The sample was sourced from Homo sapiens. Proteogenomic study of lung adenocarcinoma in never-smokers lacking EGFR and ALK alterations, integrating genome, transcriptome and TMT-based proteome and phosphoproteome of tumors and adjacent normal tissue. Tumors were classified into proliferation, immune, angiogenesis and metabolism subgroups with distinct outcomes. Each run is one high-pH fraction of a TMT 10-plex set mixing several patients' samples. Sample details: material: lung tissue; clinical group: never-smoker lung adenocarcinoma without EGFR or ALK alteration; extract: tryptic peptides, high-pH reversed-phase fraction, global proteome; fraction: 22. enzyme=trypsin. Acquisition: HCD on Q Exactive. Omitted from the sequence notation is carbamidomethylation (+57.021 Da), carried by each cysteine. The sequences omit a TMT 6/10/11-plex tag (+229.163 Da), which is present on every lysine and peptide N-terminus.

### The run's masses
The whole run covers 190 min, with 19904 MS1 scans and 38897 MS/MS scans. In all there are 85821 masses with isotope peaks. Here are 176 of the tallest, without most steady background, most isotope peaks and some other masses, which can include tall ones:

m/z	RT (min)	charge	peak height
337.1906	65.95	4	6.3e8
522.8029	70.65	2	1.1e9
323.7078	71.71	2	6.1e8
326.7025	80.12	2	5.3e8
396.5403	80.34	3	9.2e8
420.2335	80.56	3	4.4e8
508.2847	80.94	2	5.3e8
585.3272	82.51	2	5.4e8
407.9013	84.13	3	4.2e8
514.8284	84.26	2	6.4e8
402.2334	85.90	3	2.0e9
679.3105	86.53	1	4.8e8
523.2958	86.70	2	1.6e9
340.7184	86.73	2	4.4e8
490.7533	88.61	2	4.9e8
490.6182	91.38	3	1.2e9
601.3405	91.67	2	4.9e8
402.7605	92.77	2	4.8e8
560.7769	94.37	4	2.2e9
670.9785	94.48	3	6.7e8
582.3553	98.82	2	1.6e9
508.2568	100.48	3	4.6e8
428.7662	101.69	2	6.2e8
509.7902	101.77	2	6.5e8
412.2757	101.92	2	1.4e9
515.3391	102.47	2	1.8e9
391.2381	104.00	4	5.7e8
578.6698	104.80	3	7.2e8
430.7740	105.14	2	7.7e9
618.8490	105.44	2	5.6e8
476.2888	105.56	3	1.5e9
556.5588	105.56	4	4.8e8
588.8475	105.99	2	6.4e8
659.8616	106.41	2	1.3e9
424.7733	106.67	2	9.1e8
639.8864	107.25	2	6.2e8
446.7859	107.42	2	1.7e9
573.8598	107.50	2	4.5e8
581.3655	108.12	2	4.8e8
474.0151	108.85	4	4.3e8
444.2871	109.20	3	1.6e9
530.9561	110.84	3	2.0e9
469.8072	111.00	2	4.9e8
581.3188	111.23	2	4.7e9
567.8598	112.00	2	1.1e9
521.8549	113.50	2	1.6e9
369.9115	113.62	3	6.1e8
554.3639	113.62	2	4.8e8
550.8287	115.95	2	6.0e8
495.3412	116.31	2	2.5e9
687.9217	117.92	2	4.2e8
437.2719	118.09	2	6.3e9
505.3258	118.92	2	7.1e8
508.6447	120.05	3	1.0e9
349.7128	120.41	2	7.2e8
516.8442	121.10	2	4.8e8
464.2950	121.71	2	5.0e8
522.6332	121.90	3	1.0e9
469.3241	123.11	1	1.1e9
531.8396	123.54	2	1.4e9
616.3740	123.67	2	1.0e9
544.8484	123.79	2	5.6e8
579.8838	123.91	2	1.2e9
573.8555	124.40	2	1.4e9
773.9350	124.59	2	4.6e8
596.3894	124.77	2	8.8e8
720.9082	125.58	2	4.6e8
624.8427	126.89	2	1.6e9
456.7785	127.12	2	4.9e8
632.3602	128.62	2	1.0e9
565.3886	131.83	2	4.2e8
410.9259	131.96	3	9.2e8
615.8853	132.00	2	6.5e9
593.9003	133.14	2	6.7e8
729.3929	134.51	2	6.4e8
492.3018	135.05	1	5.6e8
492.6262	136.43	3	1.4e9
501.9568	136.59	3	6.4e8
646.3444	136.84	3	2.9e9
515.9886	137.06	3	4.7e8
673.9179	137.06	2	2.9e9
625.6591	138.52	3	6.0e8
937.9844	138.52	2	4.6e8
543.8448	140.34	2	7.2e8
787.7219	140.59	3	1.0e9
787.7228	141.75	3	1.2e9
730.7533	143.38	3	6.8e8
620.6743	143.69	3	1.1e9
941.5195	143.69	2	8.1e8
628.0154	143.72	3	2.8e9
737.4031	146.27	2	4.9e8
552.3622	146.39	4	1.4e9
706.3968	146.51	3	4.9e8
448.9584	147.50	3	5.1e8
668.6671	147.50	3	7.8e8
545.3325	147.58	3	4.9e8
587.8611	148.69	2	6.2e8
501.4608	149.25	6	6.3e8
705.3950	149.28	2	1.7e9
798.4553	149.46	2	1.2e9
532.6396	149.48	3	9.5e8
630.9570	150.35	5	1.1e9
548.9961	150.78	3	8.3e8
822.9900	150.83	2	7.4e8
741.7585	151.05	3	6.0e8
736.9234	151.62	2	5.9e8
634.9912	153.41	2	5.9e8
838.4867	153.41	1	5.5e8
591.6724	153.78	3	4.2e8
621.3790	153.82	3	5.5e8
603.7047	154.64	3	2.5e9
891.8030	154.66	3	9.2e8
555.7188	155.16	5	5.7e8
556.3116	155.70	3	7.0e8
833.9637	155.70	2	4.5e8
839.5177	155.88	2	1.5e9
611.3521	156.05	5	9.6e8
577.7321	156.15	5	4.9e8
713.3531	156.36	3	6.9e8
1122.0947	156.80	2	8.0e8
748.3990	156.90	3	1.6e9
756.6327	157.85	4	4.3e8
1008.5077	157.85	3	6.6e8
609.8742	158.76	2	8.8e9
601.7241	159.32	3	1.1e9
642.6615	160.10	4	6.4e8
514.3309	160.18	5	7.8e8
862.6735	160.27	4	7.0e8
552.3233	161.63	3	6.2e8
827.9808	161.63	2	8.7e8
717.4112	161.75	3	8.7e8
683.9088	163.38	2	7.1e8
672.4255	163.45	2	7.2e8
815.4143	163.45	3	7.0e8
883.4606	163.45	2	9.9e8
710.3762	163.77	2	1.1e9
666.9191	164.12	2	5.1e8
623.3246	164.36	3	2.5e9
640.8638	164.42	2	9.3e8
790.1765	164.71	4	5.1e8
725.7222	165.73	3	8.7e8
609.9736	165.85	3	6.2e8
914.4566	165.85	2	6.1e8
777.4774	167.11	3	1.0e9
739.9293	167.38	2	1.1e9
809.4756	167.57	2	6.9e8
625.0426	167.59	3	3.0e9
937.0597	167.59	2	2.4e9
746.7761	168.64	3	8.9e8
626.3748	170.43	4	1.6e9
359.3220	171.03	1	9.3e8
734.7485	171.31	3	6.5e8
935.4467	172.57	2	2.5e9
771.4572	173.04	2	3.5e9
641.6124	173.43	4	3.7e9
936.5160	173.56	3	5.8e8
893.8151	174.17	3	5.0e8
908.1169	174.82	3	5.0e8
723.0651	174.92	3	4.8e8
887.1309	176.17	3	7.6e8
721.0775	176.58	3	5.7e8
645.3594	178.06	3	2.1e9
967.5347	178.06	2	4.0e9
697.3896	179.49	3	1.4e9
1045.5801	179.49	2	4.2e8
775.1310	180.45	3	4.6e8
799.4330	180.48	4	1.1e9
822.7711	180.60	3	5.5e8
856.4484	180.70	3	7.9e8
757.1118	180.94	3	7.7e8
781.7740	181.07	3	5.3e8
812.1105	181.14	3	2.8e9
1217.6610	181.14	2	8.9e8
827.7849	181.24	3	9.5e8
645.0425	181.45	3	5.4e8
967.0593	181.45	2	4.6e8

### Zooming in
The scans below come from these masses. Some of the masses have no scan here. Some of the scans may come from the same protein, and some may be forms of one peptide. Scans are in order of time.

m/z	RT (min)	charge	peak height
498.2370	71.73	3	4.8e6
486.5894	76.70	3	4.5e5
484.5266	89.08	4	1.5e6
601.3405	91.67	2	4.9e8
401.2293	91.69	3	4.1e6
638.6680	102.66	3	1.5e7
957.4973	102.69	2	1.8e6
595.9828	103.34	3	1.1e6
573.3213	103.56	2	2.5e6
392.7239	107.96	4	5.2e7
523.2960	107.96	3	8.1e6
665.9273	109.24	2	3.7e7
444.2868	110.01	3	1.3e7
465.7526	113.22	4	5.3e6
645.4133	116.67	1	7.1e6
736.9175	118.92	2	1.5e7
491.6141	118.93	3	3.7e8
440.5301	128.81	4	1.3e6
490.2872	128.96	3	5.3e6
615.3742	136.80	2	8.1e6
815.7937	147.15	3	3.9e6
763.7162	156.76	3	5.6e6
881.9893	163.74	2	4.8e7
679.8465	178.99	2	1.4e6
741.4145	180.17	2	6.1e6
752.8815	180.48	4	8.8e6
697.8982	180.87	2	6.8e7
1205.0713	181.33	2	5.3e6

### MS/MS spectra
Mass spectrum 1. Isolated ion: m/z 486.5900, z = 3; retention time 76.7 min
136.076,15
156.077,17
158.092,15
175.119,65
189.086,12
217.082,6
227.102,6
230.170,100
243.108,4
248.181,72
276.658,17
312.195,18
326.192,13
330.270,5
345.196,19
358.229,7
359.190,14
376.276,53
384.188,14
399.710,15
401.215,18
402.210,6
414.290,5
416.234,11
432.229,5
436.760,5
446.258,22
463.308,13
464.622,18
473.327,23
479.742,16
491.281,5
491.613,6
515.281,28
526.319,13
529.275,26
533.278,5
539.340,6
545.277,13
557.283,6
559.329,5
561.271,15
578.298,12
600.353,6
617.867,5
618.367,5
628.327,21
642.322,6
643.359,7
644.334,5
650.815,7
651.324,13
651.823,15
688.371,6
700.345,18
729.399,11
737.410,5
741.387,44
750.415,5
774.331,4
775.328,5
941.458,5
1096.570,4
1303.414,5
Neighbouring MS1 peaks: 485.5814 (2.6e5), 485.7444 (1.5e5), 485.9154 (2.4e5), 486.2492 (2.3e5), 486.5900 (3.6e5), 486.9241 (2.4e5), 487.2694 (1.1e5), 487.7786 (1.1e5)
Annotation: nothing assigned
Top hit: unknown

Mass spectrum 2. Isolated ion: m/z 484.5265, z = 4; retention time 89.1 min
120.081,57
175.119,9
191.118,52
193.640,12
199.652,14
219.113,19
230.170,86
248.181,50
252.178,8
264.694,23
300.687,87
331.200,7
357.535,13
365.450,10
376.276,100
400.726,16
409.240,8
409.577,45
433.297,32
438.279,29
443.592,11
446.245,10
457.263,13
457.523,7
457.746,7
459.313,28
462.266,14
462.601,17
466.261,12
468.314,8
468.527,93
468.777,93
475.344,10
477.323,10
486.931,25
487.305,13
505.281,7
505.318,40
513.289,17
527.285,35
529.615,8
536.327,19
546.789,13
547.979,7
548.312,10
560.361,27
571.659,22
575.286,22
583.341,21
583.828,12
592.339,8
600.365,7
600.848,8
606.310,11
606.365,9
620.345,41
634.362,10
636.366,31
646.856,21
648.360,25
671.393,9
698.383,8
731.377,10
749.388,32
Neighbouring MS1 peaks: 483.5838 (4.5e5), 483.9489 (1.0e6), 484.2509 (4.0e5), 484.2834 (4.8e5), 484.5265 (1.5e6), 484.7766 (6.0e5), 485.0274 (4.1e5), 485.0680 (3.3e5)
Annotation: 376.276 [y1 +K] | 193.640 [b1(2+) +R] | 600.365 [b3 +VD] | 300.687 [b3(2+)] | 400.726 [b5(2+) +AE] | 457.746 [b6(2+) +N] | 357.535 [b7(3+) +R] | 592.339 [b8(2+) +L] | 459.313 [y2-CH4SO] | 560.361 [y3-CH4SO] | 468.314 [b2-NH3] | 583.341 [b3-NH3] | 527.285 [b7-NH3(2+)] | 583.828 [b8-NH3(2+)] | 698.383 [b10-NH3(2+)] | 468.527 [precursor-CH4SO(4+)] | 230.170 [cleaved tag] | 468.777 [precursor-CH4SO(4+) 13C]
Top hit: RVDAENRLQTM[Oxidation]K, probability 99%
Source protein: Prelamin-A/C (LMNA, P02545)

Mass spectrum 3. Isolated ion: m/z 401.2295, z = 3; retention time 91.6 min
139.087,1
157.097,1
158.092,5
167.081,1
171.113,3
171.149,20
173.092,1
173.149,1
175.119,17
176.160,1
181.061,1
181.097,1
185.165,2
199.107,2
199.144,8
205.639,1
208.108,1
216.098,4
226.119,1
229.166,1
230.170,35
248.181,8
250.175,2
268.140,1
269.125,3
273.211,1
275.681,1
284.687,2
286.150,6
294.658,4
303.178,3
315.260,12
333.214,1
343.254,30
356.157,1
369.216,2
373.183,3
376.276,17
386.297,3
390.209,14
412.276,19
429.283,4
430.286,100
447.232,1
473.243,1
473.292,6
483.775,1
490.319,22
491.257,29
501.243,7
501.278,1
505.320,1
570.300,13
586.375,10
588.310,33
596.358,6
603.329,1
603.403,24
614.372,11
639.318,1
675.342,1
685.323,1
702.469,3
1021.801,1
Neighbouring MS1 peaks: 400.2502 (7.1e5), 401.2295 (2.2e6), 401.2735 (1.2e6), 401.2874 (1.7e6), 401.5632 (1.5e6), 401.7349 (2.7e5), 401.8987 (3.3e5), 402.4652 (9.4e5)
Annotation: 175.119 [y1 +R] | 303.178 [y2 +Q] | 390.209 [y3 +S] | 491.257 [y4 +T] | 588.310 [y5 +P] | 294.658 [y5(2+)] | 675.342 [y6 +S] | 343.254 [b1 +L] | 430.286 [b2 +S] | 614.372 [b4 +PS] | 158.092 [y1-NH3] | 286.150 [y2-NH3] | 373.183 [y3-NH3] | 473.243 [y4-H2O] | 570.300 [y5-H2O] | 412.276 [b2-H2O] | 596.358 [b4-H2O] | 315.260 [a1] | 586.375 [a4] | 171.113 [internal-PT-CO] | 181.097 [internal-PT-H2O] | 199.107 [internal-PT] | 216.098 [internal-SQ] | 230.170 [cleaved tag]
Top hit: LSPSPTSQR, probability 99%
Source protein: Prelamin-A/C (LMNA, P02545)

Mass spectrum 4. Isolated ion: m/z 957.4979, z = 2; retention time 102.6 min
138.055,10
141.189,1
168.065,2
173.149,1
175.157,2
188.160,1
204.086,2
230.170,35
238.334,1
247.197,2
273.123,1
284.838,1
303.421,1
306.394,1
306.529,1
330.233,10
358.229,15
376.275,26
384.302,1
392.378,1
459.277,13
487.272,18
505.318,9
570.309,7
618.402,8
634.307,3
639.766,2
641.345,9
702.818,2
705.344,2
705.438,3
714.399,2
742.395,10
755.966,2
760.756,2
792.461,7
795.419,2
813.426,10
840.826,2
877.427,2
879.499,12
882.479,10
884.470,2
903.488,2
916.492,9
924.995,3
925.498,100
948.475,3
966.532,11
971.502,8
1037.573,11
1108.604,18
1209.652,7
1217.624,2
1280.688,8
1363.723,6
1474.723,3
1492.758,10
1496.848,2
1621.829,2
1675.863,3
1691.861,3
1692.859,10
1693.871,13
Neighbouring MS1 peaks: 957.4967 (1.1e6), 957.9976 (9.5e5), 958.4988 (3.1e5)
Annotation: 376.275 [y1 +K] | 505.318 [y2 +E] | 618.402 [y3 +L] | 705.438 [y4 +S] | 792.461 [y5 +S] | 879.499 [y6 +S] | 966.532 [y7 +S] | 1037.573 [y8 +A] | 1108.604 [y9 +A] | 1209.652 [y10 +T] | 1280.688 [y11 +A] | 358.229 [b1 +Q] | 487.272 [b2 +E] | 634.307 [b3 +M[Oxidation]] | 705.344 [b4 +A] | 877.427 [b6 +TA] | 1363.723 [y12-CH4SO] | 570.309 [b3-CH4SO] | 641.345 [b4-CH4SO] | 742.395 [b5-CH4SO] | 813.426 [b6-CH4SO] | 884.470 [b7-CH4SO] | 971.502 [b8-CH4SO] | 1474.723 [b13-CH4SO] | 330.233 [a1] | 459.277 [a2] | 925.498 [precursor-CH4SO(2+)] | 230.170 [cleaved tag]
Top hit: QEM[Oxidation]ATAASSSSLEK, probability 99%
Source protein: Actin, cytoplasmic 2 (ACTG1, P63261) (or a close relative)

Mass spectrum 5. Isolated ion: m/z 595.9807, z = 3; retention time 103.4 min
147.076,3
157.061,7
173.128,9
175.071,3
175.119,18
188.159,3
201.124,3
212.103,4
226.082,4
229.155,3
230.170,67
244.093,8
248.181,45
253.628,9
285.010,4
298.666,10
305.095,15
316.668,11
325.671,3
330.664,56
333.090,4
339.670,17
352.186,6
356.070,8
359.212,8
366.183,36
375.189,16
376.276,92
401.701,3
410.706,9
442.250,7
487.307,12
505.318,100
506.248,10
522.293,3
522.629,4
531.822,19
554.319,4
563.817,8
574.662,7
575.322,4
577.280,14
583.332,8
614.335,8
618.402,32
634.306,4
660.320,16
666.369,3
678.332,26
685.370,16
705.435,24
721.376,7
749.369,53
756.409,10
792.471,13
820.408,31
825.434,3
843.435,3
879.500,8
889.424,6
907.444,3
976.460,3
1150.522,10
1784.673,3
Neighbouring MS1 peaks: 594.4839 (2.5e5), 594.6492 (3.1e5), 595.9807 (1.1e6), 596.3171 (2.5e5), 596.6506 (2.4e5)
Relative to scan 4, this peptide measures about 128.06 Da lighter. Shared peaks include that scan's y1, y2, y3, y4, y5 and y6. Shifted by that mass: that scan's b2 to 359.212 (b1 here), b3 to 506.248 (b2 here), b4 to 577.280 (b3 here), b6 to 749.369 (b5 here).
Annotation: 376.276 [y1 +K] | 505.318 [y2 +E] | 618.402 [y3 +L] | 705.435 [y4 +S] | 792.471 [y5 +S] | 879.500 [y6 +S] | 359.212 [b1 +E] | 506.248 [b2 +M[Oxidation]] | 577.280 [b3 +A] | 678.332 [b4 +T] | 749.369 [b5 +A] | 820.408 [b6 +A] | 907.444 [b7 +S] | 487.307 [y2-H2O] | 442.250 [b2-CH4SO] | 614.335 [b4-CH4SO] | 660.320 [b4-H2O] | 685.370 [b5-CH4SO] | 756.409 [b6-CH4SO] | 843.435 [b7-CH4SO] | 889.424 [b7-H2O] | 976.460 [b8-H2O] | 1150.522 [b10-H2O] | 721.376 [a5] | 147.076 [internal-SS-CO] | 157.061 [internal-SS-H2O] | 173.128 [internal-SL-CO] | 175.071 [internal-SS] | 201.124 [internal-SL] | 375.189 [internal-SSSL] | 230.170 [cleaved tag]
Top hit: EM[Oxidation]ATAASSSSLEK, probability 99%
Source protein: Actin, cytoplasmic 2 (ACTG1, P63261) (or a close relative)

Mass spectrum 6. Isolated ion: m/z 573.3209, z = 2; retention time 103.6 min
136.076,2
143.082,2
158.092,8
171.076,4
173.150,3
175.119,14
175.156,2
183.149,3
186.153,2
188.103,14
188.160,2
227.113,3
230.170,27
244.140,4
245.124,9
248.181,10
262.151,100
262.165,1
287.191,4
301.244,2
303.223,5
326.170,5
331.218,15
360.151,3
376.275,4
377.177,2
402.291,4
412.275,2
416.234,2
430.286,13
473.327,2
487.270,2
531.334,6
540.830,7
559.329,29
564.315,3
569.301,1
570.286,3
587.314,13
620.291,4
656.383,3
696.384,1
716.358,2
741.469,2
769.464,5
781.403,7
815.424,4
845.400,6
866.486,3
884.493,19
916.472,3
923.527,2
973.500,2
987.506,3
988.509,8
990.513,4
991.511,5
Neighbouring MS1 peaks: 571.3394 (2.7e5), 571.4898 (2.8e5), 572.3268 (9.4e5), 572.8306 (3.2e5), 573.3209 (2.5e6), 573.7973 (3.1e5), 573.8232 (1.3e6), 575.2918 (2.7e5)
Annotation: 175.119 [y1 +R] | 262.151 [y2 +S] | 377.177 [y3 +D] | 587.314 [y5 +PL] | 716.358 [y6 +E] | 815.424 [y7 +V] | 331.218 [b1 +T] | 430.286 [b2 +V] | 559.329 [b3 +E] | 656.383 [b4 +P] | 769.464 [b5 +L] | 884.493 [b6 +D] | 158.092 [y1-NH3] | 244.140 [y2-H2O] | 245.124 [y2-NH3] | 360.151 [y3-NH3] | 569.301 [y5-H2O] | 570.286 [y5-NH3] | 412.275 [b2-H2O] | 866.486 [b6-H2O] | 303.223 [a1] | 402.291 [a2] | 531.334 [a3] | 741.469 [a5] | 564.315 [precursor-H2O(2+)] | 326.170 [internal-VEP] | 230.170 [cleaved tag]
Top hit: TVEPLDSR, probability 99%
Source protein: WD repeat-containing protein 81 (WDR81, Q562E7)

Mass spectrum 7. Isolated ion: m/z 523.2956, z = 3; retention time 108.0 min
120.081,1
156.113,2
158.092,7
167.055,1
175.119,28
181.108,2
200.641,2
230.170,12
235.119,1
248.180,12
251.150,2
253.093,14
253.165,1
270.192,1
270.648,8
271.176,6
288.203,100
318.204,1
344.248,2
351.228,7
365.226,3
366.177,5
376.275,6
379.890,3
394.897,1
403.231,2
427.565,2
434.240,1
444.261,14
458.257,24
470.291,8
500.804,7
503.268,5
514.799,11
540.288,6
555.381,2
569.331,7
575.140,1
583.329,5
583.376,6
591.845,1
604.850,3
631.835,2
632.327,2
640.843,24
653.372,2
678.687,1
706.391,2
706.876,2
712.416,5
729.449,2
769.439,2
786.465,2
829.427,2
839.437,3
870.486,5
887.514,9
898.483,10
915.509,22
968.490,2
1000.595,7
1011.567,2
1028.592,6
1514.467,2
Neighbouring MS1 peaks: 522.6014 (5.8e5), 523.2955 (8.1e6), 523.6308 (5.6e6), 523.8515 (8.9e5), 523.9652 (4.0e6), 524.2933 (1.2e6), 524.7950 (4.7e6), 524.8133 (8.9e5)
Annotation: 175.119 [y1 +R] | 288.203 [y2 +L] | 403.231 [y3 +D] | 540.288 [y4 +H] | 270.648 [y4(2+)] | 653.372 [y5 +L] | 839.437 [y7 +GE] | 729.449 [b4] | 365.226 [b4(2+)] | 786.465 [b5 +G] | 915.509 [b6 +E] | 458.257 [b6(2+)] | 1028.592 [b7 +L] | 514.799 [b7(2+)] | 583.329 [b8(2+) +H] | 640.843 [b9(2+) +D] | 158.092 [y1-NH3] | 270.192 [y2-H2O] | 271.176 [y2-NH3] | 470.291 [b2-NH3] | 583.376 [b3-NH3] | 712.416 [b4-NH3] | 769.439 [b5-NH3] | 898.483 [b6-NH3] | 1011.567 [b7-NH3] | 631.835 [b9-H2O(2+)] | 632.327 [b9-NH3(2+)] | 887.514 [a6] | 1000.595 [a7] | 251.150 [internal-LH] | 253.093 [internal-HD] | 366.177 [internal-LHD] | 230.170 [cleaved tag]
Top hit: RTLEGELHDLR, probability 99%
Source protein: Prelamin-A/C (LMNA, P02545)

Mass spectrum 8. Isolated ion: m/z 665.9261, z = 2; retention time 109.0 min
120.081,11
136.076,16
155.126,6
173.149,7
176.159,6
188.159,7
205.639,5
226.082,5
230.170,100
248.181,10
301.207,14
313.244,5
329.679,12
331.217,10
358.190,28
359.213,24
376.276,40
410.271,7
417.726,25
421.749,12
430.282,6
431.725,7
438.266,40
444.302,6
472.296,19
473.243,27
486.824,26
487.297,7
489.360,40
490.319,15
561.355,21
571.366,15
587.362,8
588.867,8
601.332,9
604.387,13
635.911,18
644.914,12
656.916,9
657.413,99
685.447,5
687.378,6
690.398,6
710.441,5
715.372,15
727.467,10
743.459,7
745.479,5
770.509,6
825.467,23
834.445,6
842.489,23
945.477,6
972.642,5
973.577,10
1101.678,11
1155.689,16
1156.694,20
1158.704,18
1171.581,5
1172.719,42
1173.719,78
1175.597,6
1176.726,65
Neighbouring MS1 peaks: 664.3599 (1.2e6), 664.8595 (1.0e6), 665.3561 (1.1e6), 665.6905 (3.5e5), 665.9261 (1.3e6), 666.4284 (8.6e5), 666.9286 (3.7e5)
Annotation: 376.276 [y1 +K] | 489.360 [y2 +I] | 604.387 [y3 +D] | 430.282 [y5(2+) +VR] | 972.642 [y6 +I] | 486.824 [y6(2+)] | 359.213 [b1 +E] | 472.296 [b2 +I] | 571.366 [b3 +V] | 727.467 [b4 +R] | 842.489 [b5 +D] | 421.749 [b5(2+)] | 587.362 [y3-NH3] | 743.459 [y4-NH3] | 710.441 [b4-NH3] | 825.467 [b5-NH3] | 331.217 [a1] | 444.302 [a2] | 656.916 [precursor-H2O(2+)] | 657.413 [precursor-NH3(2+)] | 230.170 [cleaved tag]
Top hit: EIVRDIK, probability 98%
Source protein: Actin, cytoplasmic 2 (ACTG1, P63261) (or a close relative)
Probably co-isolated: AHYGGFTVQNEANK [z=3] - 438.266 [b2] | 490.319 [y2] | 561.355 [y3] | 601.332 [b3] | 690.398 [y4] | 715.372 [b5]

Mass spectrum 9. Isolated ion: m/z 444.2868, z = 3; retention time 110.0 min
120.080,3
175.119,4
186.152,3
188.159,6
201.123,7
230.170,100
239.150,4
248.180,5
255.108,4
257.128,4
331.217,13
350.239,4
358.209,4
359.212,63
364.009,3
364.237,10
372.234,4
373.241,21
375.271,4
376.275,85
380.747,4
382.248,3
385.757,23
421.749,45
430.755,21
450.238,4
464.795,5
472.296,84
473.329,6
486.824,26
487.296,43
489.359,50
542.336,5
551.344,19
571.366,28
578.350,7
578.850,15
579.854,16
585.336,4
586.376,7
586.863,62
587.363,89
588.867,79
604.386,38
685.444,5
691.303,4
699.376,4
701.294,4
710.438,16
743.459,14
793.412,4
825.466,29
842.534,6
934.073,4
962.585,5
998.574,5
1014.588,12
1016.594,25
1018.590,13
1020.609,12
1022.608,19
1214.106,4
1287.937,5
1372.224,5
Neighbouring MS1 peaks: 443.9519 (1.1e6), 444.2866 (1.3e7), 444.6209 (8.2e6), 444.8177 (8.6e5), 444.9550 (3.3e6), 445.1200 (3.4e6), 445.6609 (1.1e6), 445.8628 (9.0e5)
The same neutral mass as scan 8, in a different charge state. Shared peaks include scan 8's b1, b2, b3, b5(2+), y1, y2, y3 and y6(2+).
Annotation: 376.275 [y1 +K] | 489.359 [y2 +I] | 604.386 [y3 +D] | 380.747 [y4(2+) +R] | 486.824 [y6(2+) +IV] | 359.212 [b1 +E] | 472.296 [b2 +I] | 571.366 [b3 +V] | 364.237 [b4(2+) +R] | 421.749 [b5(2+) +D] | 586.376 [y3-H2O] | 587.363 [y3-NH3] | 743.459 [y4-NH3] | 372.234 [y4-NH3(2+)] | 842.534 [y5-NH3] | 710.438 [b4-NH3] | 825.466 [b5-NH3] | 331.217 [a1] | 230.170 [cleaved tag]
Top hit: EIVRDIK, probability 99%
Source protein: Actin, cytoplasmic 2 (ACTG1, P63261) (or a close relative)

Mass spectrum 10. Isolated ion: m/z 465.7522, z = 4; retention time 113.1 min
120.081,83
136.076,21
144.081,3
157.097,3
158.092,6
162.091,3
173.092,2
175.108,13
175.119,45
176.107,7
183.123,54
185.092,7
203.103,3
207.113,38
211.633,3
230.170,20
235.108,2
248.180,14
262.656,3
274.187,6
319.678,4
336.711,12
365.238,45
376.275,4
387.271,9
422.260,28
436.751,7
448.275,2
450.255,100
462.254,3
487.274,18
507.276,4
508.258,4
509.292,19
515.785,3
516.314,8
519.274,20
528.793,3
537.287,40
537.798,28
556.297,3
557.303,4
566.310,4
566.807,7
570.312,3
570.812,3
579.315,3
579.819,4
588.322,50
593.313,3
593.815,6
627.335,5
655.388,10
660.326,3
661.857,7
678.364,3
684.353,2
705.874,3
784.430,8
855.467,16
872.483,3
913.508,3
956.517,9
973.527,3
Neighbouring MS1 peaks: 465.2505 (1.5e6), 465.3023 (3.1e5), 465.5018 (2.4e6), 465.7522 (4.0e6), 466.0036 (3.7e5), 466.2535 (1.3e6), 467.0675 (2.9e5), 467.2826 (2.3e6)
Annotation: 175.119 [y1 +R] | 274.187 [y2 +V] | 387.271 [y3 +I] | 516.314 [y4 +E] | 336.711 [y5(2+) +R] | 436.751 [y7(2+) +AE] | 487.274 [y8(2+) +T] | 537.798 [y9(2+) +T] | 588.322 [y10(2+) +T] | 661.857 [y11(2+) +F] | 450.255 [b2 +GY] | 537.287 [b3 +S] | 684.353 [b4 +F] | 158.092 [y1-NH3] | 655.388 [y5-NH3] | 784.430 [y6-NH3] | 855.467 [y7-NH3] | 956.517 [y8-NH3] | 528.793 [y9-H2O(2+)] | 579.315 [y10-H2O(2+)] | 519.274 [b3-H2O] | 422.260 [a2] | 509.292 [a3] | 173.092 [internal-TA] | 175.108 [internal-TT-CO] | 185.092 [internal-TT-H2O] | 203.103 [internal-TT] | 207.113 [internal-SF-CO] | 235.108 [internal-SF] | 120.081 [imm F] | 136.076 [imm Y] | 230.170 [cleaved tag] | 579.819 [y10-H2O(2+) 13C]
Top hit: GYSFTTTAEREIVR as its M+1 isotope, probability 99%
Source protein: Actin, cytoplasmic 2 (ACTG1, P63261) (or a close relative)

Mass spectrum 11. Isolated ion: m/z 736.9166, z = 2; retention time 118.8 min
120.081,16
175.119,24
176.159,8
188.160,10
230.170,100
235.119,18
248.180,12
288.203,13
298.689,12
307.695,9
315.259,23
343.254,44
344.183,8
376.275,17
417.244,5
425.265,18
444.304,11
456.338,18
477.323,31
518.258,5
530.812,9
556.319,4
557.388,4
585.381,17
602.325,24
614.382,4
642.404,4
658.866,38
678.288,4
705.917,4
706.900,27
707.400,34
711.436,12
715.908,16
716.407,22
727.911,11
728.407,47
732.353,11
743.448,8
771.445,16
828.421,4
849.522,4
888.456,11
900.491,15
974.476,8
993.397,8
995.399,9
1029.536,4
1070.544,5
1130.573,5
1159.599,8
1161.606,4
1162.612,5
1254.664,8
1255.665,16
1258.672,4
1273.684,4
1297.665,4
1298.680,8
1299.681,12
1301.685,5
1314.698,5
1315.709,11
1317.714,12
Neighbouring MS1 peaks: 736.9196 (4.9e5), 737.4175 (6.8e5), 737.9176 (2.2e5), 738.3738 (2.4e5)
Annotation: 175.119 [y1 +R] | 288.203 [y2 +L] | 444.304 [y3 +R] | 888.456 [y7] | 1130.573 [y9 +LE] | 343.254 [b1 +L] | 456.338 [b2 +L] | 585.381 [b3 +E] | 642.404 [b4 +G] | 771.445 [b5 +E] | 900.491 [b6 +E] | 1029.536 [b7 +E] | 556.319 [y4-NH3] | 315.259 [a1] | 557.388 [a3] | 743.448 [a5] | 727.911 [precursor-H2O(2+)] | 728.407 [precursor-NH3(2+)] | 230.170 [cleaved tag]
Top hit: LLEGEEERLR, probability 99%
Source protein: Prelamin-A/C (LMNA, P02545)

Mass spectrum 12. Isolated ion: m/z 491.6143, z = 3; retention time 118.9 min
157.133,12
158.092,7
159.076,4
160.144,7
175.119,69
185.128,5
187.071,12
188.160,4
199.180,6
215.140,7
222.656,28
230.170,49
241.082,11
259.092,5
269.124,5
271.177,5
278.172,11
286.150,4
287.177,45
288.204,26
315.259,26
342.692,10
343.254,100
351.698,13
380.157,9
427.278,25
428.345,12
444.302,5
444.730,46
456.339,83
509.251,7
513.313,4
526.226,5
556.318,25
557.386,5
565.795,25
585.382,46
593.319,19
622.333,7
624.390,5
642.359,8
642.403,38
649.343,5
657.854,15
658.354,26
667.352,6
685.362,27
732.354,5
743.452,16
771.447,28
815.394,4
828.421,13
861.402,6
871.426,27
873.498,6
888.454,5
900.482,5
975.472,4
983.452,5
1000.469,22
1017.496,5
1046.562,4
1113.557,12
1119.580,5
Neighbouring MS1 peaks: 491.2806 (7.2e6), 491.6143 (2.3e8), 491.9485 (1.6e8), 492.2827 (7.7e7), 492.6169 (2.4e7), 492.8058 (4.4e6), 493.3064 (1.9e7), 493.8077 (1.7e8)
Same neutral mass as scan 11, at another charge and at about the same time. Recurring here: that scan's b3, b4, b5, b6, y1, y2, y3 and y7.
Annotation: 175.119 [y1 +R] | 288.204 [y2 +L] | 444.302 [y3 +R] | 222.656 [y3(2+)] | 287.177 [y4(2+) +E] | 351.698 [y5(2+) +E] | 888.454 [y7 +GE] | 444.730 [y7(2+)] | 1017.496 [y8 +E] | 509.251 [y8(2+)] | 565.795 [y9(2+) +L] | 343.254 [b1 +L] | 456.339 [b2 +L] | 585.382 [b3 +E] | 642.403 [b4 +G] | 771.447 [b5 +E] | 900.482 [b6 +E] | 593.319 [b8(2+) +ER] | 158.092 [y1-NH3] | 271.177 [y2-NH3] | 427.278 [y3-NH3] | 556.318 [y4-NH3] | 278.172 [y4-H2O(2+)] | 685.362 [y5-NH3] | 342.692 [y5-H2O(2+)] | 871.426 [y7-NH3] | 1000.469 [y8-NH3] | 1113.557 [y9-NH3] | 624.390 [b4-H2O] | 315.259 [a1] | 428.345 [a2] | 557.386 [a3] | 743.452 [a5] | 159.076 [internal-EG-CO] | 187.071 [internal-EG] | 241.082 [internal-EE-H2O] | 259.092 [internal-EE] | 286.150 [internal-ER] | 230.170 [cleaved tag]
Top hit: LLEGEEERLR, probability 99%
Source protein: Prelamin-A/C (LMNA, P02545)

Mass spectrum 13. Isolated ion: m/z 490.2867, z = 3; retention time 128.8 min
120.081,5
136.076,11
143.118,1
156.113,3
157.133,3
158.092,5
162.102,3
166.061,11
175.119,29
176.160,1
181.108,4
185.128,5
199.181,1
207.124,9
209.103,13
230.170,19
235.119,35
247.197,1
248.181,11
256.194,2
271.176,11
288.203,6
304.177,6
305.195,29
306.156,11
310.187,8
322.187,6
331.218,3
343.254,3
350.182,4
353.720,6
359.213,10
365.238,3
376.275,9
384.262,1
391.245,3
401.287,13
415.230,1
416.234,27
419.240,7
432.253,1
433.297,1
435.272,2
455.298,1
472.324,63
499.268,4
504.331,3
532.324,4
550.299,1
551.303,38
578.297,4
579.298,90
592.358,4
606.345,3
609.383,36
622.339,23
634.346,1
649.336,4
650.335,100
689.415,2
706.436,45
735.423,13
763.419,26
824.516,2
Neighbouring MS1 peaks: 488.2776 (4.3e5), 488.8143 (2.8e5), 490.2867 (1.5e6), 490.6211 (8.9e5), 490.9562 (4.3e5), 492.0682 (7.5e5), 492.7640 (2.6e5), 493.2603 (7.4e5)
Annotation: 175.119 [y1 +R] | 288.203 [y2 +L] | 401.287 [y3 +I] | 472.324 [y4 +A] | 609.383 [y5 +H] | 305.195 [y5(2+)] | 706.436 [y6 +P] | 353.720 [y6(2+)] | 359.213 [b1 +E] | 416.234 [b2 +G] | 579.298 [b3 +Y] | 650.335 [b4 +A] | 763.419 [b5 +L] | 499.268 [b7(2+) +PH] | 158.092 [y1-NH3] | 271.176 [y2-NH3] | 384.262 [y3-NH3] | 455.298 [y4-NH3] | 592.358 [y5-NH3] | 689.415 [y6-NH3] | 331.218 [a1] | 551.303 [a3] | 622.339 [a4] | 735.423 [a5] | 157.133 [internal-AL-CO] | 181.108 [internal-HA-CO] | 185.128 [internal-AL] | 207.124 [internal-PH-CO] | 209.103 [internal-HA] | 235.119 [internal-PH] | 306.156 [internal-PHA] | 322.187 [internal-HAI] | 419.240 [internal-ALPH] | 435.272 [internal-HAIL] | 532.324 [internal-PHAIL] | 136.076 [imm Y] | 230.170 [cleaved tag]
Top hit: EGYALPHAILR, probability 99%
Source protein: Actin, cytoplasmic 2 (ACTG1, P63261) (or a close relative)

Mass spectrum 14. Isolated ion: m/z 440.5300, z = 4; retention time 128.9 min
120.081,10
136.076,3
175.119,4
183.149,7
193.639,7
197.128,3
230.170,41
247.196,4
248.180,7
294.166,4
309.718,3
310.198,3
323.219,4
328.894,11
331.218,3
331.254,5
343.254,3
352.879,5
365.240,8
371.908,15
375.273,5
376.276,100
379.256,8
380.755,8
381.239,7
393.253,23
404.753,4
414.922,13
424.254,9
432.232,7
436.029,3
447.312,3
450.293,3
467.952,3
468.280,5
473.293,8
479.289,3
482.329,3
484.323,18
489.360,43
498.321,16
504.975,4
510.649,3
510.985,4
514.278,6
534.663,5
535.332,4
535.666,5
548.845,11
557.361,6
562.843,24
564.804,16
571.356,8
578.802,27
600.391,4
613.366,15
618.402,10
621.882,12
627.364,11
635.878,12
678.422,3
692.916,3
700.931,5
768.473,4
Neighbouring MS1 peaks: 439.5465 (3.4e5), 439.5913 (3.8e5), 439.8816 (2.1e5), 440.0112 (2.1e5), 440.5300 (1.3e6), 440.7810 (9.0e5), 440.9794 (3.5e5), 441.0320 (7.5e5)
Annotation: 376.276 [y1 +K] | 489.360 [y2 +L] | 618.402 [y3 +E] | 193.639 [b1(2+) +R] | 450.293 [b5(2+)] | 571.356 [b7(2+) +IE] | 381.239 [b7(3+)] | 635.878 [b8(2+) +E] | 424.254 [b8(3+)] | 600.391 [y3-H2O] | 678.422 [y9-H2O(2+)] | 482.329 [b2-NH3] | 393.253 [b4-NH3(2+)] | 498.321 [b6-NH3(2+)] | 562.843 [b7-NH3(2+)] | 627.364 [b8-NH3(2+)] | 436.029 [precursor-H2O(4+)] | 120.081 [imm F] | 230.170 [cleaved tag]
Top hit: RLFRPIEELK, probability 99%
Source protein: Nucleotide exchange factor SIL1 (SIL1, Q9H173)

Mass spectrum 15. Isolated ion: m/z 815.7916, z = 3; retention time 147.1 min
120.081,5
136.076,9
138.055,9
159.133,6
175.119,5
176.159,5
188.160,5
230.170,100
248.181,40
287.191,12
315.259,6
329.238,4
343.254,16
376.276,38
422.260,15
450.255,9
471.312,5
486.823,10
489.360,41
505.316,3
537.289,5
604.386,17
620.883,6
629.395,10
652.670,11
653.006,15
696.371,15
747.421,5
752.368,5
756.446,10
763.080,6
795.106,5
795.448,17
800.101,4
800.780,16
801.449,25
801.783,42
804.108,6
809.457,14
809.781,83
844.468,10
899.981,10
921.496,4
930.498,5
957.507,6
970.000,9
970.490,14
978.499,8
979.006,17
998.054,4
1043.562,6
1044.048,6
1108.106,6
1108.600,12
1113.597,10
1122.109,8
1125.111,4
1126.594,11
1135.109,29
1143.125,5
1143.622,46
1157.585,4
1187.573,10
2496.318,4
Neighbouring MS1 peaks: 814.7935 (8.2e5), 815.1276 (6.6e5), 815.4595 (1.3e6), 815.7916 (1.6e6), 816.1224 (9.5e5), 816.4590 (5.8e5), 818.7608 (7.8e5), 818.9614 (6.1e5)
Annotation: 376.276 [y1 +K] | 489.360 [y2 +I] | 604.386 [y3 +D] | 486.823 [y6(2+) +IVR] | 629.395 [y8(2+) +RE] | 998.054 [y15(2+)] | 287.191 [b1 +G] | 450.255 [b2 +Y] | 537.289 [b3 +S] | 1187.573 [b9] | 978.499 [b15(2+)] | 620.883 [y8-NH3(2+)] | 422.260 [a2] | 809.457 [precursor-H2O(3+)] | 809.781 [precursor-NH3(3+)] | 120.081 [imm F] | 136.076 [imm Y] | 230.170 [cleaved tag] | 979.006 [b15(2+) 13C]
Top hit: GYSFTTTAEREIVRDIK as its M+1 isotope, probability 99%
Source protein: Actin, cytoplasmic 2 (ACTG1, P63261) (or a close relative)

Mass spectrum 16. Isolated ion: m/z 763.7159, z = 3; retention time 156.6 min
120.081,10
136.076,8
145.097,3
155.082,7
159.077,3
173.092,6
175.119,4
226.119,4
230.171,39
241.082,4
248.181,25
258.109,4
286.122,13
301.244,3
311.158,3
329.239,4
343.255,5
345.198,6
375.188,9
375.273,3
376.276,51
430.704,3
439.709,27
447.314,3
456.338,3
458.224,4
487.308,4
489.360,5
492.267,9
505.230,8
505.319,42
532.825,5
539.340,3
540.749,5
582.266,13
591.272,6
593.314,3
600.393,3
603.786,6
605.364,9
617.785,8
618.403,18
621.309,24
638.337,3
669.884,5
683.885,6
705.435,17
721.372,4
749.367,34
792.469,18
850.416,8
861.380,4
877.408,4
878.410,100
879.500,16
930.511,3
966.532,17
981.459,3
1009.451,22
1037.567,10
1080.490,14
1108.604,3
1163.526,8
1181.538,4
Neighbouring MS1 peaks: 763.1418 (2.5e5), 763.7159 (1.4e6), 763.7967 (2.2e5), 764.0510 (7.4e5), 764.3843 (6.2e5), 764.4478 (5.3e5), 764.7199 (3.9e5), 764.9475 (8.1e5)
Relative to scan 4, the neutral mass is about 375.14 Da heavier. Recurring here: that scan's y2, y3, y4, y5, y6, y7, y8 and y9. Moved by the same mass: that scan's b3 to 1009.451 (b6 here), b4 to 1080.490 (b7 here).
Annotation: 376.276 [y1 +K] | 505.319 [y2 +E] | 618.403 [y3 +L] | 705.435 [y4 +S] | 792.469 [y5 +S] | 879.500 [y6 +S] | 966.532 [y7 +S] | 1037.567 [y8 +A] | 1108.604 [y9 +A] | 345.198 [b1 +D] | 492.267 [b2 +F] | 621.309 [b3 +E] | 749.367 [b4 +Q] | 878.410 [b5 +E] | 1009.451 [b6 +M] | 1080.490 [b7 +A] | 1181.538 [b8 +T] | 487.308 [y2-H2O] | 600.393 [y3-H2O] | 861.380 [b5-NH3] | 1163.526 [b8-H2O] | 593.314 [a3] | 721.372 [a4] | 850.416 [a5] | 981.459 [a6] | 145.097 [internal-AT-CO] | 155.082 [internal-AT-H2O] | 159.077 [internal-AS] | 173.092 [internal-AT] | 258.109 [internal-EQ] | 375.188 [internal-SSSL] | 120.081 [imm F] | 230.171 [cleaved tag]
Top hit: DFEQEMATAASSSSLEK, probability 99%
Source protein: Actin, cytoplasmic 2 (ACTG1, P63261) (or a close relative)

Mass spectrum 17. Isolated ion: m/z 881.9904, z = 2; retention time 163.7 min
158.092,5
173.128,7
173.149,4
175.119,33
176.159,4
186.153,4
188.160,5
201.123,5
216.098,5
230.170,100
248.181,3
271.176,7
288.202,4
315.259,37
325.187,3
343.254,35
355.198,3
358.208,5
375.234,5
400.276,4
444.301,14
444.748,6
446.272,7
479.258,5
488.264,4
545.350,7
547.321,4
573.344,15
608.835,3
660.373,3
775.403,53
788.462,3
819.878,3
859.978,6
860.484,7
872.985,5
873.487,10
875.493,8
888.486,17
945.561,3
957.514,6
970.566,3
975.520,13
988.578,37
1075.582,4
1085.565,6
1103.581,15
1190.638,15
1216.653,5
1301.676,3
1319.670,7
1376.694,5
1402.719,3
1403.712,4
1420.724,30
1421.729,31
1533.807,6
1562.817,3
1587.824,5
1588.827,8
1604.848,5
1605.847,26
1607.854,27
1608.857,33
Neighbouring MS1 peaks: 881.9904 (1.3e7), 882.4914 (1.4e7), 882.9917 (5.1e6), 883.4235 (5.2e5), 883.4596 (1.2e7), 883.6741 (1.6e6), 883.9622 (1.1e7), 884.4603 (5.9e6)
Annotation: 175.119 [y1 +R] | 288.202 [y2 +I] | 375.234 [y3 +S] | 446.272 [y4 +A] | 547.321 [y5 +T] | 788.462 [y7 +QL] | 875.493 [y8 +S] | 988.578 [y9 +L] | 1190.638 [y11 +SD] | 1319.670 [y12 +E] | 1420.724 [y13 +T] | 343.254 [b1 +I] | 444.301 [b2 +T] | 573.344 [b3 +E] | 660.373 [b4 +S] | 775.403 [b5 +D] | 888.486 [b6 +L] | 975.520 [b7 +S] | 1103.581 [b8 +Q] | 1216.653 [b9 +L] | 158.092 [y1-NH3] | 271.176 [y2-NH3] | 358.208 [y3-NH3] | 970.566 [y9-H2O] | 1301.676 [y12-H2O] | 1402.719 [y13-H2O] | 1403.712 [y13-NH3] | 957.514 [b7-H2O] | 1085.565 [b8-H2O] | 315.259 [a1] | 545.350 [a3] | 1075.582 [a8] | 872.985 [precursor-H2O(2+)] | 173.128 [internal-LS-CO] | 201.123 [internal-LS] | 216.098 [internal-SQ] | 230.170 [cleaved tag] | 1421.729 [y13 13C]
Top hit: ITESDLSQLTASIR, probability 99%
Source protein: Filamin-C (FLNC, Q14315)

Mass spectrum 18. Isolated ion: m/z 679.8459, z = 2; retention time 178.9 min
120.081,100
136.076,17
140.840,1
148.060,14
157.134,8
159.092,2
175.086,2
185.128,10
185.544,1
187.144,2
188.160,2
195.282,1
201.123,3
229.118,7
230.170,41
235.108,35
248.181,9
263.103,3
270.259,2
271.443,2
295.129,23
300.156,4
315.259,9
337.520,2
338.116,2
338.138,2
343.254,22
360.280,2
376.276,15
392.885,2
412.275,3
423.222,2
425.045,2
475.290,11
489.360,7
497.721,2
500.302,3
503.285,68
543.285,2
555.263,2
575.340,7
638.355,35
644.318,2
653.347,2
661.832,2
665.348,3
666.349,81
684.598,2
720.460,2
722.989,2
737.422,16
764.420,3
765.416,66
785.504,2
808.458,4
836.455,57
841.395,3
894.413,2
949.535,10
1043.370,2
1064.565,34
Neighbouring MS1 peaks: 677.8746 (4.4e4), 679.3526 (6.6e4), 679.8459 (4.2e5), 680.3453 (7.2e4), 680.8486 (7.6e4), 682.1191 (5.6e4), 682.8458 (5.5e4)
Annotation: 148.060 [y1 +E] | 295.129 [y2 +F] | 343.254 [b1 +L] | 503.285 [b2 +C] | 666.349 [b3 +Y] | 765.416 [b4 +V] | 836.455 [b5 +A] | 949.535 [b6 +L] | 1064.565 [b7 +D] | 315.259 [a1] | 475.290 [a2] | 638.355 [a3] | 737.422 [a4] | 808.458 [a5] | 157.134 [internal-AL-CO] | 185.128 [internal-AL] | 201.123 [internal-LD-CO] | 229.118 [internal-LD] | 235.108 [internal-DF-CO] | 263.103 [internal-DF] | 300.156 [internal-ALD] | 120.081 [imm F] | 136.076 [imm Y] | 230.170 [cleaved tag]
Top hit: LCYVALDFE, probability 99%
Source protein: Actin, cytoplasmic 2 (ACTG1, P63261) (or a close relative)

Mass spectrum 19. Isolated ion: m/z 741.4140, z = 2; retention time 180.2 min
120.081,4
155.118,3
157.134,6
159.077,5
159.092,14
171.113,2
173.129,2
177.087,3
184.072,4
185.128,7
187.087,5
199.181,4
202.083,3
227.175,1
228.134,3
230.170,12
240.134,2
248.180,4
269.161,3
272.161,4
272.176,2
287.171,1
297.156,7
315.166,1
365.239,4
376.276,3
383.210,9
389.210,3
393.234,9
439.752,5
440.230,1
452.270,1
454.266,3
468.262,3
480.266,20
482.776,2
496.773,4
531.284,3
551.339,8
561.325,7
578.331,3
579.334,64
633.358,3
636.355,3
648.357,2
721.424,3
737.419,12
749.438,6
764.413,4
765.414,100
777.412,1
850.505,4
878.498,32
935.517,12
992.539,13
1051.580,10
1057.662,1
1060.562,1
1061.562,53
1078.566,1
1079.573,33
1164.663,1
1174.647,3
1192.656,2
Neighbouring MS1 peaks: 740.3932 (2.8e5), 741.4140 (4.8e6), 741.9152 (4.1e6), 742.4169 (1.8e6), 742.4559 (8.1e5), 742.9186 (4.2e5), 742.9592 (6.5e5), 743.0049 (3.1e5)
Annotation: 177.087 [y2 +AS] | 393.234 [b1 +Y] | 480.266 [b2 +S] | 579.334 [b3 +V] | 765.414 [b4 +W] | 878.498 [b5 +I] | 935.517 [b6 +G] | 992.539 [b7 +G] | 1079.573 [b8 +S] | 1192.656 [b9 +I] | 159.077 [y2-H2O] | 272.161 [y3-H2O] | 561.325 [b3-H2O] | 1061.562 [b8-H2O] | 1174.647 [b9-H2O] | 365.239 [a1] | 452.270 [a2] | 551.339 [a3] | 737.419 [a4] | 850.505 [a5] | 1051.580 [a8] | 1164.663 [a9] | 157.134 [internal-LA-CO] | 171.113 [internal-IG] | 184.072 [internal-GGS-H2O] | 185.128 [internal-LA] | 199.181 [internal-IL-CO] | 202.083 [internal-GGS] | 227.175 [internal-IL] | 228.134 [internal-IGG] | 315.166 [internal-IGGS] | 159.092 [imm W] | 230.170 [cleaved tag]
Top hit: YSVWIGGSILAS, probability 99%
Source protein: Actin, cytoplasmic 2 (ACTG1, P63261) (or a close relative)

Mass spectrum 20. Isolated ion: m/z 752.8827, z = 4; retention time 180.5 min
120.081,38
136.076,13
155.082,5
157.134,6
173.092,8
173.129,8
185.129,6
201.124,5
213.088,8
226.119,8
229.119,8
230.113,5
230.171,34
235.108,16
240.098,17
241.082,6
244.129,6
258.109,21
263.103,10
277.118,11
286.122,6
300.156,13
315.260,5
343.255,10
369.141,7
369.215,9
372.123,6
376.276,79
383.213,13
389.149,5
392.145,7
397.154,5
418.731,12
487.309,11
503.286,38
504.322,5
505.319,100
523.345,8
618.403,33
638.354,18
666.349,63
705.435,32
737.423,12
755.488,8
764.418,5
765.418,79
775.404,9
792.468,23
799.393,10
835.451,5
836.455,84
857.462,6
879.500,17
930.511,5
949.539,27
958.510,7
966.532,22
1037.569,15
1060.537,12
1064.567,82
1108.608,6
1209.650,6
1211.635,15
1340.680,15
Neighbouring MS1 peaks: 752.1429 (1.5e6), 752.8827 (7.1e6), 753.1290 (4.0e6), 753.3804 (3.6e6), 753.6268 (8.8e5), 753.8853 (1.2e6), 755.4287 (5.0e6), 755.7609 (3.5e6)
Against scan 16, this peptide measures about 719.38 Da heavier. Recurring here: that scan's y2, y3, y4, y5, y6, y7, y8 and y9. Shifted by that mass: scan 16's b1 to 1064.567 (b7 here), b2 to 1211.635 (b8 here), b3 to 1340.680 (b9 here).
Annotation: 376.276 [y1 +K] | 505.319 [y2 +E] | 618.403 [y3 +L] | 705.435 [y4 +S] | 792.468 [y5 +S] | 879.500 [y6 +S] | 966.532 [y7 +S] | 1037.569 [y8 +A] | 1108.608 [y9 +A] | 1209.650 [y10 +T] | 343.255 [b1 +L] | 503.286 [b2 +C] | 666.349 [b3 +Y] | 765.418 [b4 +V] | 836.455 [b5 +A] | 949.539 [b6 +L] | 1064.567 [b7 +D] | 1211.635 [b8 +F] | 1340.680 [b9 +E] | 487.309 [y2-H2O] | 315.260 [a1] | 638.354 [a3] | 737.423 [a4] | 155.082 [internal-AT-H2O] | 157.134 [internal-AL-CO] | 173.092 [internal-AT] | 173.129 [internal-SL-CO] | 185.129 [internal-AL] | 201.124 [internal-SL] | 226.119 [internal-ATA-H2O] | 229.119 [internal-LD] | 230.113 [internal-AAS] | 235.108 [internal-DF-CO] | 240.098 [internal-EQ-H2O] | 244.129 [internal-ATA] | 258.109 [internal-EQ] | 263.103 [internal-DF] | 277.118 [internal-FE] | 300.156 [internal-ALD] | 389.149 [internal-QEM] | 392.145 [internal-DFE] | 120.081 [imm F] | 136.076 [imm Y] | 230.171 [cleaved tag]
Top hit: LCYVALDFEQEMATAASSSSLEK, probability 99%
Source protein: Actin, cytoplasmic 2 (ACTG1, P63261) (or a close relative)

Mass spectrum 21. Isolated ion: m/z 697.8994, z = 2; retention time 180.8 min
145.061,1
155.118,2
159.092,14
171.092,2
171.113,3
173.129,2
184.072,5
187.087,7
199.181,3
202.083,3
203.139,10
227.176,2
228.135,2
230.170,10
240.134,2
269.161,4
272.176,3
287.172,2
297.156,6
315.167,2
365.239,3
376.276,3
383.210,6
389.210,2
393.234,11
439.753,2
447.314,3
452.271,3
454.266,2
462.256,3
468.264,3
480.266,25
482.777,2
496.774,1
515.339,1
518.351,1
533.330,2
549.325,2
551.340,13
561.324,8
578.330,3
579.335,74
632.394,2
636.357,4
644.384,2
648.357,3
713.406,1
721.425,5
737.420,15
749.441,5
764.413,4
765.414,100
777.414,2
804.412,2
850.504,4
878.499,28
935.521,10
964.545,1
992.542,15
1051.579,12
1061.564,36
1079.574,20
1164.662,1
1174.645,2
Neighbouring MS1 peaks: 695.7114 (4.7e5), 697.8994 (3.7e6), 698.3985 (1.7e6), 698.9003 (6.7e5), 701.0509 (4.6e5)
Compared with scan 19, the neutral mass is about 87.03 Da lighter. The peaks in common include that scan's b1, b2, b3, b4, b5, b6, b7 and b8.
Annotation: 203.139 [y2 +LA] | 393.234 [b1 +Y] | 480.266 [b2 +S] | 579.335 [b3 +V] | 765.414 [b4 +W] | 878.499 [b5 +I] | 935.521 [b6 +G] | 992.542 [b7 +G] | 1079.574 [b8 +S] | 462.256 [b2-H2O] | 561.324 [b3-H2O] | 1061.564 [b8-H2O] | 1174.645 [b9-H2O] | 365.239 [a1] | 452.271 [a2] | 551.340 [a3] | 737.420 [a4] | 850.504 [a5] | 964.545 [a7] | 1051.579 [a8] | 145.061 [internal-GS] | 171.113 [internal-IG] | 184.072 [internal-GGS-H2O] | 199.181 [internal-IL-CO] | 202.083 [internal-GGS] | 227.176 [internal-IL] | 228.135 [internal-IGG] | 315.167 [internal-IGGS] | 159.092 [imm W] | 230.170 [cleaved tag]
Top hit: YSVWIGGSILA, probability 99%
Source protein: Actin, cytoplasmic 2 (ACTG1, P63261) (or a close relative)

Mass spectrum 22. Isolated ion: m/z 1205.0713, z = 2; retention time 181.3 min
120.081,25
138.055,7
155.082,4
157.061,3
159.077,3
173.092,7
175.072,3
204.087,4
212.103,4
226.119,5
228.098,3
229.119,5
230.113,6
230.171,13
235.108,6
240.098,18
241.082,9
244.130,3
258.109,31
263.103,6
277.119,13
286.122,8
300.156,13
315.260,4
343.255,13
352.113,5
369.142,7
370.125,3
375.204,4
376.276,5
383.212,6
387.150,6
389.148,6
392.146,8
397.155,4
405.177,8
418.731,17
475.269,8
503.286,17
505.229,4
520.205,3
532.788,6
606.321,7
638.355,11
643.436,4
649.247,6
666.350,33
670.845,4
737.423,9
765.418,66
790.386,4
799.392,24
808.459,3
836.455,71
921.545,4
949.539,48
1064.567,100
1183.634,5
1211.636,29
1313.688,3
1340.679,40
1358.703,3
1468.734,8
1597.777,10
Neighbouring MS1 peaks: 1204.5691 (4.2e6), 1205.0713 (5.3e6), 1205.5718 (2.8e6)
Compared with scan 20, this peptide measures about 599.37 Da lighter. Recurring here: that scan's b2, b3, b4, b5, b6, b7, b8 and b9.
Annotation: 343.255 [b1 +L] | 503.286 [b2 +C] | 666.350 [b3 +Y] | 765.418 [b4 +V] | 836.455 [b5 +A] | 949.539 [b6 +L] | 1064.567 [b7 +D] | 1211.636 [b8 +F] | 1340.679 [b9 +E] | 1468.734 [b10 +Q] | 1597.777 [b11 +E] | 175.072 [y2-H2O] | 315.260 [a1] | 638.355 [a3] | 737.423 [a4] | 808.459 [a5] | 921.545 [a6] | 1183.634 [a8] | 155.082 [internal-AT-H2O] | 159.077 [internal-AS] | 173.092 [internal-AT] | 212.103 [internal-AAS-H2O] | 226.119 [internal-ATA-H2O] | 229.119 [internal-LD] | 230.113 [internal-AAS] | 235.108 [internal-DF-CO] | 240.098 [internal-EQ-H2O] | 244.130 [internal-ATA] | 258.109 [internal-EQ] | 263.103 [internal-DF] | 277.119 [internal-FE] | 300.156 [internal-ALD] | 369.142 [internal-EQE-H2O] | 387.150 [internal-EQE] | 389.148 [internal-QEM] | 392.146 [internal-DFE] | 405.177 [internal-FEQ] | 505.229 [internal-LDFE] | 520.205 [internal-DFEQ] | 120.081 [imm F] | 230.171 [cleaved tag]
Top hit: LCYVALDFEQEMATAASSSS, probability 90%
Source protein: Actin, cytoplasmic 2 (ACTG1, P63261) (or a close relative)

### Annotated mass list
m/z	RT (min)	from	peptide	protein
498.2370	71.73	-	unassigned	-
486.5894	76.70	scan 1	unassigned	-
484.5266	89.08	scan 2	RVDAENRLQTM[Oxidation]K	LMNA
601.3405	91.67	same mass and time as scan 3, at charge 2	LSPSPTSQR	LMNA
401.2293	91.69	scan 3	LSPSPTSQR	LMNA
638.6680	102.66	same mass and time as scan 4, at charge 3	QEM[Oxidation]ATAASSSSLEK	ACTG1 (or a close relative)
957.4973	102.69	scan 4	QEM[Oxidation]ATAASSSSLEK	ACTG1 (or a close relative)
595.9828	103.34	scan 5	EM[Oxidation]ATAASSSSLEK	ACTG1 (or a close relative)
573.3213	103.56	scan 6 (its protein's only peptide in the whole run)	TVEPLDSR	WDR81 (rests on one peptide)
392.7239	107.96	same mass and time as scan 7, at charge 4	RTLEGELHDLR	LMNA
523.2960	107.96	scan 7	RTLEGELHDLR	LMNA
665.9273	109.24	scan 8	EIVRDIK	ACTG1 (or a close relative)
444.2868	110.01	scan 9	EIVRDIK	ACTG1 (or a close relative)
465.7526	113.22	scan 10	GYSFTTTAEREIVR as its M+1 isotope	ACTG1 (or a close relative)
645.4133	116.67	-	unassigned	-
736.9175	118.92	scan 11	LLEGEEERLR	LMNA
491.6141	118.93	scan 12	LLEGEEERLR	LMNA
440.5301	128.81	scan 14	RLFRPIEELK	SIL1
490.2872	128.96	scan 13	EGYALPHAILR	ACTG1 (or a close relative)
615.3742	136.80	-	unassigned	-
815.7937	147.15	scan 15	GYSFTTTAEREIVRDIK as its M+1 isotope	ACTG1 (or a close relative)
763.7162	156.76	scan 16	DFEQEMATAASSSSLEK	ACTG1 (or a close relative)
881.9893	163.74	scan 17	ITESDLSQLTASIR	FLNC
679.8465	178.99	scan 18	LCYVALDFE	ACTG1 (or a close relative)
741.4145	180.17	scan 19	YSVWIGGSILAS	ACTG1 (or a close relative)
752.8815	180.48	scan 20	LCYVALDFEQEMATAASSSSLEK	ACTG1 (or a close relative)
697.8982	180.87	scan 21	YSVWIGGSILA	ACTG1 (or a close relative)
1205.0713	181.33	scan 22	LCYVALDFEQEMATAASSSS	ACTG1 (or a close relative)

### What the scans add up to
- Scans 2, 3, 7, 11 and 12: 4 peptides of Prelamin-A/C (LMNA, P02545). These scans cover residues 156-166, 190-201 and 379-397 of its 664 residues.
- Scans 4, 5, 8, 9, 10, 13, 15, 16, 18, 19, 20, 21 and 22: 12 peptides of Actin, cytoplasmic 2 (ACTG1, P63261). These scans cover residues 167-177, 197-213, 216-238 and 337-348 of its 375 residues. Each could also come from a close relative.